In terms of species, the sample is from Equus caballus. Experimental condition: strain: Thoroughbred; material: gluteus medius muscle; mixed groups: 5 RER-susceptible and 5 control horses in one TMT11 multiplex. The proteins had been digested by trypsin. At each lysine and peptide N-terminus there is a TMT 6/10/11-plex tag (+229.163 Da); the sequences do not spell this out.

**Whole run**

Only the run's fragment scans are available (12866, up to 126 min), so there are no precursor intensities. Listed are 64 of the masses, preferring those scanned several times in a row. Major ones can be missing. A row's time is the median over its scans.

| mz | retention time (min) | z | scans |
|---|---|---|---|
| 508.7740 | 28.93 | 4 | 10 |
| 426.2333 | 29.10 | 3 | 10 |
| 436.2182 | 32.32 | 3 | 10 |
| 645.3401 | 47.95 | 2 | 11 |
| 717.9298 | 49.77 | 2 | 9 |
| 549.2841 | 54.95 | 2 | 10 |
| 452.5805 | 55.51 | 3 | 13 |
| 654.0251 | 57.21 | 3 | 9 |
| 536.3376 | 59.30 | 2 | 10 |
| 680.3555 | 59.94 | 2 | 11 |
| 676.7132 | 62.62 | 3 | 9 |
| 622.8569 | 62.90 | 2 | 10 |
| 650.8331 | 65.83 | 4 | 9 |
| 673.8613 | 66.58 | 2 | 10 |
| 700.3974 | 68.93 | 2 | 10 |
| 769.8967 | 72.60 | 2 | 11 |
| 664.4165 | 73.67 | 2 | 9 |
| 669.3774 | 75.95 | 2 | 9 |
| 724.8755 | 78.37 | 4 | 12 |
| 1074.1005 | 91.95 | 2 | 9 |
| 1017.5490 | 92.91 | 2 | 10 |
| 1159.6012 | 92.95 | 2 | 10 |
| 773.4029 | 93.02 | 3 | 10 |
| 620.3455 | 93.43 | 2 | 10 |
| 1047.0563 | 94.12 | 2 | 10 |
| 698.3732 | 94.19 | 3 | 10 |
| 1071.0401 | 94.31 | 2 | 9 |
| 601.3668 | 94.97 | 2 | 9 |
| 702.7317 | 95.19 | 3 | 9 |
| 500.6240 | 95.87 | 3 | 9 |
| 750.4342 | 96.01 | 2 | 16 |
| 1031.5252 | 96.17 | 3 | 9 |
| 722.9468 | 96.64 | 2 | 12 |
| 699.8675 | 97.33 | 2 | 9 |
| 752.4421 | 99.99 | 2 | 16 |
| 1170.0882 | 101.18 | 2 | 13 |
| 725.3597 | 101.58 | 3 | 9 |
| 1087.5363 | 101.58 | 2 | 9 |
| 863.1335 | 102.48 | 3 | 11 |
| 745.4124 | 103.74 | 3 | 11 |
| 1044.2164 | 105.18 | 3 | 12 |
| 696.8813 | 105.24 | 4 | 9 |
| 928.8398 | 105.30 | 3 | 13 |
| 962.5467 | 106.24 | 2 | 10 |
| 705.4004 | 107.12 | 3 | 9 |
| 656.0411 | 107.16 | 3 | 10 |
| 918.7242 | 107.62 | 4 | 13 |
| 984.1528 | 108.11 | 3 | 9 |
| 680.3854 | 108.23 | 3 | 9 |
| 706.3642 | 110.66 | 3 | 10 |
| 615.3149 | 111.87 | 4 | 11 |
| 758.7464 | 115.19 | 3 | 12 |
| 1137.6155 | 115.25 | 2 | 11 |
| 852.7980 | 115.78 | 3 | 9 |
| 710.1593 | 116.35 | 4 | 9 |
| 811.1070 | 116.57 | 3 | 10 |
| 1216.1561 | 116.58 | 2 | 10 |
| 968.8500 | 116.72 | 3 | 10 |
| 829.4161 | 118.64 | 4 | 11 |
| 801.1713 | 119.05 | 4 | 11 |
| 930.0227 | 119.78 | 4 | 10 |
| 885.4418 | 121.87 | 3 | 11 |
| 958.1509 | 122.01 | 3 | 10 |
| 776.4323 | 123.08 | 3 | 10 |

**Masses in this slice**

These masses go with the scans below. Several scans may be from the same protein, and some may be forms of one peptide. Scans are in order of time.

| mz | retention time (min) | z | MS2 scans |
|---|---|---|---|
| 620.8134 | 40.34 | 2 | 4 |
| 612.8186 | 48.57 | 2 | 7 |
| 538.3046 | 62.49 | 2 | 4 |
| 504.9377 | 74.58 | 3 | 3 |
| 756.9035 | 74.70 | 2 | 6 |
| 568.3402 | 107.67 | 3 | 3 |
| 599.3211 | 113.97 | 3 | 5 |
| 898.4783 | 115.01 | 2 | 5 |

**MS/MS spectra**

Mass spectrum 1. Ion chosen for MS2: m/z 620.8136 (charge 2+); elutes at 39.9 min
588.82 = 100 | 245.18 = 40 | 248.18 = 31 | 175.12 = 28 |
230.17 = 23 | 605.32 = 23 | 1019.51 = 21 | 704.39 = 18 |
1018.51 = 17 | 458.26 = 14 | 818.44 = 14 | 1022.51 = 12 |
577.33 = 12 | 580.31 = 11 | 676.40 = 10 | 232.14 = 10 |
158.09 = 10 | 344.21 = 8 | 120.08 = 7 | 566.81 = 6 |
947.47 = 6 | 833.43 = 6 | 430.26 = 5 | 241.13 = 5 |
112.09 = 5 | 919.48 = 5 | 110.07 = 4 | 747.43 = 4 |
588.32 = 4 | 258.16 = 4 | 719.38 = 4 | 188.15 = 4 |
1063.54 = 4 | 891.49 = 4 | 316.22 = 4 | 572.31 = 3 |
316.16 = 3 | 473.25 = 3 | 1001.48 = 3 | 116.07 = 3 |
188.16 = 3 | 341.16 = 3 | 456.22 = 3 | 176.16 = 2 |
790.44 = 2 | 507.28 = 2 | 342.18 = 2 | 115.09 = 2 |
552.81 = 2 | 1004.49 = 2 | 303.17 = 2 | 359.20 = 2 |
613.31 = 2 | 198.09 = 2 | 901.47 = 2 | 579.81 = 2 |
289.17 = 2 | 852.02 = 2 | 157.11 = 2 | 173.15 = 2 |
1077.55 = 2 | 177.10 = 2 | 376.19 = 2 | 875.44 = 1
Candidate sequences:
1. NNFVNTM[Oxidation]R | near certain
From: Alpha-1,4 glucan phosphorylase (PYGM, B9A9U9)
Assigned peaks:
m/z 175.12: y1+
m/z 344.21: b1+
m/z 458.26: b2+
m/z 605.32: b3+
m/z 704.39: b4+
m/z 818.44: b5+
m/z 919.48: b6+
m/z 157.11: y1-H2O+
m/z 158.09: y1-NH3+
m/z 258.16: y2-CH4SO+
m/z 359.20: y3-CH4SO+
m/z 473.25: y4-CH4SO+
m/z 572.31: y5-CH4SO+
m/z 719.38: y6-CH4SO+
m/z 833.43: y7-CH4SO+
m/z 901.47: b6-H2O+
m/z 316.22: a1+
m/z 430.26: a2+
m/z 577.33: a3+
m/z 676.40: a4+
m/z 790.44: a5+
m/z 891.49: a6+
m/z 588.82: prec-CH4SO++
m/z 112.09: immonium R-NH3
m/z 120.08: immonium F
m/z 230.17: whole tag

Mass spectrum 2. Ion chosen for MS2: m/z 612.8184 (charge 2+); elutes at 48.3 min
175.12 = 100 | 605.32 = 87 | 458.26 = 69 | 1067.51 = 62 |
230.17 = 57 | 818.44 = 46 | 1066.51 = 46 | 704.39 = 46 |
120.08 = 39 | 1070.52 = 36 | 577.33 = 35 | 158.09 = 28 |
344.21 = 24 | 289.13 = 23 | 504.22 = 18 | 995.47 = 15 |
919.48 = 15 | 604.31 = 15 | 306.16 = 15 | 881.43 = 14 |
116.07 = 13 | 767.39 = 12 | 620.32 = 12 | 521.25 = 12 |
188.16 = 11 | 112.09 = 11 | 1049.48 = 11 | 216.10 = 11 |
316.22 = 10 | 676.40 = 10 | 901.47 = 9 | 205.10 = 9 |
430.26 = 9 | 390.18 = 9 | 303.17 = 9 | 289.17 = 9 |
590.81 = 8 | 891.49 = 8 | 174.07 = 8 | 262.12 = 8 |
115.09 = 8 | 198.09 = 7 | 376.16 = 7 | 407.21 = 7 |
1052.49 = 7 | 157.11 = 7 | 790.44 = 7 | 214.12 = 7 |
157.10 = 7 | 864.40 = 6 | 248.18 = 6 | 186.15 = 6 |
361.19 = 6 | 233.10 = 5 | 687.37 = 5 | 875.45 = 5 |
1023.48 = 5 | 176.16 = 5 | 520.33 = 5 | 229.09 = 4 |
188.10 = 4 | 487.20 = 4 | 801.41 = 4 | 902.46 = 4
Compared with scan 1, this peptide measures about 15.99 Da lighter. The peaks in common include that scan's b1+, b2+, b3+, b4+, b5+, b6+ and y1+.
Candidate sequences:
1. NNFVNTMR | near certain
From: Alpha-1,4 glucan phosphorylase (PYGM, B9A9U9)
Assigned peaks:
m/z 175.12: y1+
m/z 306.16: y2+
m/z 407.21: y3+
m/z 521.25: y4+
m/z 620.32: y5+
m/z 767.39: y6+
m/z 881.43: y7+
m/z 344.21: b1+
m/z 458.26: b2+
m/z 605.32: b3+
m/z 704.39: b4+
m/z 818.44: b5+
m/z 919.48: b6+
m/z 157.11: y1-H2O+
m/z 158.09: y1-NH3+
m/z 289.13: y2-NH3+
m/z 390.18: y3-NH3+
m/z 504.22: y4-NH3+
m/z 864.40: y7-NH3+
m/z 687.37: b4-NH3+
m/z 801.41: b5-NH3+
m/z 901.47: b6-H2O+
m/z 902.46: b6-NH3+
m/z 316.22: a1+
m/z 430.26: a2+
m/z 577.33: a3+
m/z 676.40: a4+
m/z 790.44: a5+
m/z 891.49: a6+
m/z 604.31: prec-NH3++
m/z 188.10: NT-CO internal
m/z 198.09: NT-H2O internal
m/z 205.10: TM-CO internal
m/z 214.12: VN internal
m/z 216.10: NT internal
m/z 233.10: TM internal
m/z 262.12: NF internal
m/z 361.19: NFV internal
m/z 112.09: immonium R-NH3
m/z 120.08: immonium F
m/z 230.17: whole tag

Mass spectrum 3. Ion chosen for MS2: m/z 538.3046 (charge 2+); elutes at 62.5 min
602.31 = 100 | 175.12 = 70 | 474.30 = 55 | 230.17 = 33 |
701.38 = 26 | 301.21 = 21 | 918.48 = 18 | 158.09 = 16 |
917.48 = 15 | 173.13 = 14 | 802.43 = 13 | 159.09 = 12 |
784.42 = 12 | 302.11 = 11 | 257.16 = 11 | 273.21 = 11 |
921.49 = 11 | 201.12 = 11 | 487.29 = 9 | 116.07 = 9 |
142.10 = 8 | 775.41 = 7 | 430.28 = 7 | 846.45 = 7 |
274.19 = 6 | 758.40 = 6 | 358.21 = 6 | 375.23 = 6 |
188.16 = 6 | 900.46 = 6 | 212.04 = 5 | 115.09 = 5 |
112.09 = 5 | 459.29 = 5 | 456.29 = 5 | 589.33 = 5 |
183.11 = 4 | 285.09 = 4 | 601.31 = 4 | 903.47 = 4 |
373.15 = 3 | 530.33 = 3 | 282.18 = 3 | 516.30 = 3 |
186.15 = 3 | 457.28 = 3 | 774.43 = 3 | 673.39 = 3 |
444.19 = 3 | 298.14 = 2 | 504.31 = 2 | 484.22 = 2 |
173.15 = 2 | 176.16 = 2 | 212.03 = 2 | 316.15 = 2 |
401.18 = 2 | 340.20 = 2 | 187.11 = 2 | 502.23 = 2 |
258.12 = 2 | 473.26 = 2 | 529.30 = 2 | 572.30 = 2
Candidate sequences:
1. AWDVTVR | near certain
From: Alpha-1,4 glucan phosphorylase (PYGM, B9A9U9)
Assigned peaks:
m/z 175.12: y1+
m/z 274.19: y2+
m/z 375.23: y3+
m/z 474.30: y4+
m/z 589.33: y5+
m/z 775.41: y6+
m/z 301.21: b1+
m/z 487.29: b2+
m/z 602.31: b3+
m/z 701.38: b4+
m/z 802.43: b5+
m/z 158.09: y1-NH3+
m/z 257.16: y2-NH3+
m/z 358.21: y3-NH3+
m/z 456.29: y4-H2O+
m/z 457.28: y4-NH3+
m/z 572.30: y5-NH3+
m/z 784.42: b5-H2O+
m/z 273.21: a1+
m/z 459.29: a2+
m/z 673.39: a4+
m/z 774.43: a5+
m/z 529.30: prec-H2O++
m/z 173.13: VT-CO internal
m/z 183.11: VT-H2O internal
m/z 201.12: VT internal
m/z 298.14: DVT-H2O internal
m/z 302.11: WD internal
m/z 316.15: DVT internal
m/z 401.18: WDV internal
m/z 502.23: WDVT internal
m/z 112.09: immonium R-NH3
m/z 159.09: immonium W
m/z 230.17: whole tag

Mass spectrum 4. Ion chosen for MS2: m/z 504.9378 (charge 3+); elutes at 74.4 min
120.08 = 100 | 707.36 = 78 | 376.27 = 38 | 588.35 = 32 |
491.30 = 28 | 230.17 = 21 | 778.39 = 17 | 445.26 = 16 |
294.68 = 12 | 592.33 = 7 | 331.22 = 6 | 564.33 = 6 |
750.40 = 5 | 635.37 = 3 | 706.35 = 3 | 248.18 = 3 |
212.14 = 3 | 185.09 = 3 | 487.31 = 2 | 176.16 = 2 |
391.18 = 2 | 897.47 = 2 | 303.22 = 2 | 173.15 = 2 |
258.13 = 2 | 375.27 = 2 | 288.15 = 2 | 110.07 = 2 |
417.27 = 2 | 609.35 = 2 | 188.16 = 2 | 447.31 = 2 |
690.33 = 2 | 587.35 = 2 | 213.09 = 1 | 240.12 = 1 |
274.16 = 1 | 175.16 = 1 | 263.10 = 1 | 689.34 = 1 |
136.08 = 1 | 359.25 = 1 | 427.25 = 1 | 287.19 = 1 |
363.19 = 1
Candidate sequences:
1. TNFDAFPDK | near certain
From: Alpha-1,4 glucan phosphorylase (PYGM, B9A9U9)
Assigned peaks:
m/z 376.27: y1+
m/z 491.30: y2+
m/z 588.35: y3+
m/z 294.68: y3++
m/z 331.22: b1+
m/z 445.26: b2+
m/z 592.33: b3+
m/z 707.36: b4+
m/z 778.39: b5+
m/z 359.25: y1-NH3+
m/z 427.25: b2-H2O+
m/z 689.34: b4-H2O+
m/z 690.33: b4-NH3+
m/z 303.22: a1+
m/z 417.27: a2+
m/z 564.33: a3+
m/z 750.40: a5+
m/z 185.09: PD-CO internal
m/z 213.09: PD internal
m/z 263.10: FD internal
m/z 120.08: immonium F
m/z 230.17: whole tag

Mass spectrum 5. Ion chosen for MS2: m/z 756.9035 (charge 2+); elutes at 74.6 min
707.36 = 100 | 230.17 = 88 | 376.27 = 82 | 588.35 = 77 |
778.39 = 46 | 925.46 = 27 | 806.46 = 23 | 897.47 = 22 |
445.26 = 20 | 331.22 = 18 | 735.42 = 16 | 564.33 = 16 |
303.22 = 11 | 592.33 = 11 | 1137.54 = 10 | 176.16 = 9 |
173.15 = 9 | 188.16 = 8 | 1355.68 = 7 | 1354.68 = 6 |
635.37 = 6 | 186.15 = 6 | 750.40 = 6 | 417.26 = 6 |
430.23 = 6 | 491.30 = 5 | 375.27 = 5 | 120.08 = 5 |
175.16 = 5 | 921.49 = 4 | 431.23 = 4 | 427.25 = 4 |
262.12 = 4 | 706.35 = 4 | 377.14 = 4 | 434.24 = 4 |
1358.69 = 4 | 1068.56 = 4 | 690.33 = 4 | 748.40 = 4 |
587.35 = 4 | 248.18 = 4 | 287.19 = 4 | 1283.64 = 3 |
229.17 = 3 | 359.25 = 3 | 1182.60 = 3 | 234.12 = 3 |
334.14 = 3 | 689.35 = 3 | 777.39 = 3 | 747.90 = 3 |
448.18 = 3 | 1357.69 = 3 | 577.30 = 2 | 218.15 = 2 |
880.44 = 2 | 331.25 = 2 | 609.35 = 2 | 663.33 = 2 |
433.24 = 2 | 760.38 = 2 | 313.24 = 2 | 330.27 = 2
Same neutral mass as scan 4, in a different charge state and at about the same time. Shared peaks include that scan's b1+, b2+, b3+, b4+, b5+, y1+, y2+ and y3+.
Candidate sequences:
1. TNFDAFPDK | near certain
From: Alpha-1,4 glucan phosphorylase (PYGM, B9A9U9)
Assigned peaks:
m/z 376.27: y1+
m/z 491.30: y2+
m/z 588.35: y3+
m/z 735.42: y4+
m/z 806.46: y5+
m/z 921.49: y6+
m/z 1068.56: y7+
m/z 1182.60: y8+
m/z 331.22: b1+
m/z 445.26: b2+
m/z 592.33: b3+
m/z 707.36: b4+
m/z 778.39: b5+
m/z 925.46: b6+
m/z 1137.54: b8+
m/z 359.25: y1-NH3+
m/z 427.25: b2-H2O+
m/z 689.35: b4-H2O+
m/z 690.33: b4-NH3+
m/z 760.38: b5-H2O+
m/z 303.22: a1+
m/z 417.26: a2+
m/z 564.33: a3+
m/z 750.40: a5+
m/z 897.47: a6+
m/z 747.90: prec-H2O++
m/z 748.40: prec-NH3++
m/z 234.12: NF-CO internal
m/z 262.12: NF internal
m/z 334.14: FDA internal
m/z 377.14: NFD internal
m/z 448.18: NFDA internal
m/z 120.08: immonium F
m/z 230.17: whole tag

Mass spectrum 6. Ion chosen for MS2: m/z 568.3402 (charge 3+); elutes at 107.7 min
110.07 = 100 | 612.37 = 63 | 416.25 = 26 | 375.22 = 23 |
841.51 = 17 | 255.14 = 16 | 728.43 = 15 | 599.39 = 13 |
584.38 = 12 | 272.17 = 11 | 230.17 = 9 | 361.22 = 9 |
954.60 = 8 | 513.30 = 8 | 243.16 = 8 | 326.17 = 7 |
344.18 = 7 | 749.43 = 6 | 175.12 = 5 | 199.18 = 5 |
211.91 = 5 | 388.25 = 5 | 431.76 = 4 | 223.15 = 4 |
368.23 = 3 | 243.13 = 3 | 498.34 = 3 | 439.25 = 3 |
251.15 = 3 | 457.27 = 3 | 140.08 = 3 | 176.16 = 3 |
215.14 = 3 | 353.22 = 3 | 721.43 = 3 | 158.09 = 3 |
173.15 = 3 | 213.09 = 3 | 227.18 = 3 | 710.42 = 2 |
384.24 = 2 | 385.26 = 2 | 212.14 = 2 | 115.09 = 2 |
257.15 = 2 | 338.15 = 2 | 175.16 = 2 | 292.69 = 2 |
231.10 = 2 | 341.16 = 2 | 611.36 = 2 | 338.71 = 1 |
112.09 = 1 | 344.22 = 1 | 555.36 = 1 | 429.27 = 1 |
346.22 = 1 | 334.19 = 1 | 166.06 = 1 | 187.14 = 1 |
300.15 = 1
Candidate sequences:
1. WPVHLLETLLPR | toss-up
2. WPVHLIETLLPR | toss-up
From: Alpha-1,4 glucan phosphorylase (PYGM, B9A9U9)
Assigned peaks for the first candidate:
m/z 175.12: y1+
m/z 272.17: y2+
m/z 385.26: y3+
m/z 498.34: y4+
m/z 599.39: y5+
m/z 728.43: y6+
m/z 841.51: y7+
m/z 954.60: y8+
m/z 416.25: b1+
m/z 513.30: b2+
m/z 612.37: b3+
m/z 749.43: b4+
m/z 375.22: b4++
m/z 431.76: b5++
m/z 158.09: y1-NH3+
m/z 255.14: y2-NH3+
m/z 368.23: y3-NH3+
m/z 710.42: y6-H2O+
m/z 388.25: a1+
m/z 584.38: a3+
m/z 721.43: a4+
m/z 187.14: TL-CO internal
m/z 199.18: LL-CO internal
m/z 213.09: ET-H2O internal
m/z 215.14: TL internal
m/z 223.15: HL-CO internal
m/z 227.18: LL internal
m/z 231.10: ET internal
m/z 243.13: LE internal
m/z 251.15: HL internal
m/z 326.17: LET-H2O internal
m/z 334.19: PVH internal
m/z 344.18: LET internal
m/z 457.27: LLET internal
m/z 110.07: immonium H
m/z 112.09: immonium R-NH3
m/z 230.17: whole tag

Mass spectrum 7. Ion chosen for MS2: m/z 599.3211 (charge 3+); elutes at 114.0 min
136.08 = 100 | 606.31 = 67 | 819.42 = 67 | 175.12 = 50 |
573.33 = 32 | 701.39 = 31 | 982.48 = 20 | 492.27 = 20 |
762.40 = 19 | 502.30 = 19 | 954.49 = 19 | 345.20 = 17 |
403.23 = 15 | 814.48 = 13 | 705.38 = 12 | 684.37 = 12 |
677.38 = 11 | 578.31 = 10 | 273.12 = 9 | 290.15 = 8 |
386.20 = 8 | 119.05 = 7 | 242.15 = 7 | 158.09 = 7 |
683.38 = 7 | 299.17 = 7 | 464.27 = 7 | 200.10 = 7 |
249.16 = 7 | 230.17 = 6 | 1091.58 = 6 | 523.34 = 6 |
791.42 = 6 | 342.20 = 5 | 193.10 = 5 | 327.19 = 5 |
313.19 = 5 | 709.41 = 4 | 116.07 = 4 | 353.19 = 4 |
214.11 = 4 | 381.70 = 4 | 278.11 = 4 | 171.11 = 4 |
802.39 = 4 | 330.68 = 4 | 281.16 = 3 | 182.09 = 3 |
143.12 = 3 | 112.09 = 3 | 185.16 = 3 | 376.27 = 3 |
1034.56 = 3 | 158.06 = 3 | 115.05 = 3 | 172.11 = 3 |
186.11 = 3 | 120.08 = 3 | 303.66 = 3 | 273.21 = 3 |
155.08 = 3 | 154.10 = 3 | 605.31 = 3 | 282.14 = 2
Candidate sequences:
1. DFNVGGYIQAVLDR | near certain
From: Alpha-1,4 glucan phosphorylase (PYGM, B9A9U9)
Assigned peaks:
m/z 175.12: y1+
m/z 290.15: y2+
m/z 403.23: y3+
m/z 502.30: y4+
m/z 573.33: y5+
m/z 701.39: y6+
m/z 814.48: y7+
m/z 1034.56: y9+
m/z 1091.58: y10+
m/z 345.20: b1+
m/z 492.27: b2+
m/z 606.31: b3+
m/z 705.38: b4+
m/z 762.40: b5+
m/z 819.42: b6+
m/z 982.48: b7+
m/z 158.09: y1-NH3+
m/z 273.12: y2-NH3+
m/z 386.20: y3-NH3+
m/z 683.38: y6-H2O+
m/z 684.37: y6-NH3+
m/z 342.20: y6-H2O++
m/z 802.39: b6-NH3+
m/z 464.27: a2+
m/z 578.31: a3+
m/z 677.38: a4+
m/z 791.42: a6+
m/z 954.49: a7+
m/z 115.05: GG internal
m/z 143.12: AV-CO internal
m/z 171.11: AV internal
m/z 172.11: QA-CO internal
m/z 200.10: QA internal
m/z 242.15: IQ internal
m/z 278.11: GGY internal
m/z 299.17: QAV internal
m/z 313.19: IQA internal
m/z 112.09: immonium R-NH3
m/z 120.08: immonium F
m/z 136.08: immonium Y
m/z 230.17: whole tag

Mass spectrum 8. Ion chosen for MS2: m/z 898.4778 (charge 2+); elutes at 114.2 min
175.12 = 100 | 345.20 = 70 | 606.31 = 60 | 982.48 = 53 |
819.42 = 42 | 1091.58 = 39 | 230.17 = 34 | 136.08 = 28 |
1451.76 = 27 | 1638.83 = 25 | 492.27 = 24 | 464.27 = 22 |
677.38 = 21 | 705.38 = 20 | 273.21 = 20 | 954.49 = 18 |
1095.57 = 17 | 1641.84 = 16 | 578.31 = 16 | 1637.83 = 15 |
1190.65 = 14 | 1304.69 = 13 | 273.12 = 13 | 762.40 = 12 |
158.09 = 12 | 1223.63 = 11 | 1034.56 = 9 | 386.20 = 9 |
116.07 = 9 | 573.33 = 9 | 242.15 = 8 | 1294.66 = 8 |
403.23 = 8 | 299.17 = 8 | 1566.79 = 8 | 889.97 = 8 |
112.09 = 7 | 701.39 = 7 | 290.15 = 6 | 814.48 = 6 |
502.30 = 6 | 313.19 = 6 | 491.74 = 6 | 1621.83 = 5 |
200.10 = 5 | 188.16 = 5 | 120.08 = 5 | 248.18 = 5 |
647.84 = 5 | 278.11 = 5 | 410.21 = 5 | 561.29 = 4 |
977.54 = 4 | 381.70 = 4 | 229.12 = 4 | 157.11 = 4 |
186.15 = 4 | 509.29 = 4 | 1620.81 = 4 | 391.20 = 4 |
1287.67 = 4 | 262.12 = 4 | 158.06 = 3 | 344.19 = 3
The same neutral mass as scan 7, in a different charge state and at about the same time. The peaks in common include that scan's y2+, y3+, y4+, y5+, y6+, y7+, y9+ and y10+.
Candidate sequences:
1. DFNVGGYIQAVLDR | near certain
From: Alpha-1,4 glucan phosphorylase (PYGM, B9A9U9)
Assigned peaks:
m/z 175.12: y1+
m/z 290.15: y2+
m/z 403.23: y3+
m/z 502.30: y4+
m/z 573.33: y5+
m/z 701.39: y6+
m/z 814.48: y7+
m/z 977.54: y8+
m/z 1034.56: y9+
m/z 1091.58: y10+
m/z 1190.65: y11+
m/z 1304.69: y12+
m/z 1451.76: y13+
m/z 345.20: b1+
m/z 492.27: b2+
m/z 606.31: b3+
m/z 705.38: b4+
m/z 762.40: b5+
m/z 819.42: b6+
m/z 982.48: b7+
m/z 1095.57: b8+
m/z 1223.63: b9+
m/z 1294.66: b10+
m/z 157.11: y1-H2O+
m/z 158.09: y1-NH3+
m/z 273.12: y2-NH3+
m/z 386.20: y3-NH3+
m/z 1287.67: y12-NH3+
m/z 464.27: a2+
m/z 578.31: a3+
m/z 677.38: a4+
m/z 954.49: a7+
m/z 889.97: prec-NH3++
m/z 200.10: QA internal
m/z 229.12: LD internal
m/z 242.15: IQ internal
m/z 262.12: FN internal
m/z 278.11: GGY internal
m/z 299.17: QAV internal
m/z 313.19: IQA internal
m/z 391.20: GGYI internal
m/z 112.09: immonium R-NH3
m/z 120.08: immonium F
m/z 136.08: immonium Y
m/z 230.17: whole tag

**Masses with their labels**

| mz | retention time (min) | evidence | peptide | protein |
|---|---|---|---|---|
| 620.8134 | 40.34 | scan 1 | NNFVNTM[Oxidation]R | PYGM |
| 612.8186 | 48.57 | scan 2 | NNFVNTMR | PYGM |
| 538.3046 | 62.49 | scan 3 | AWDVTVR | PYGM |
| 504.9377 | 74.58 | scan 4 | TNFDAFPDK | PYGM |
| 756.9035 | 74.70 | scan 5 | TNFDAFPDK | PYGM |
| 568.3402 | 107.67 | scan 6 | WPVHLLETLLPR (I or L uncertain) | PYGM |
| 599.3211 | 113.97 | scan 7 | DFNVGGYIQAVLDR | PYGM |
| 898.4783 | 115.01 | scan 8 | DFNVGGYIQAVLDR | PYGM |

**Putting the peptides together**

- Scans 1, 2, 3, 4, 5, 6, 7 and 8: 5 peptides of Alpha-1,4 glucan phosphorylase (PYGM, B9A9U9). These scans cover residues 236-243, 257-270, 325-333, 365-371 and 388-399 of its 842 residues.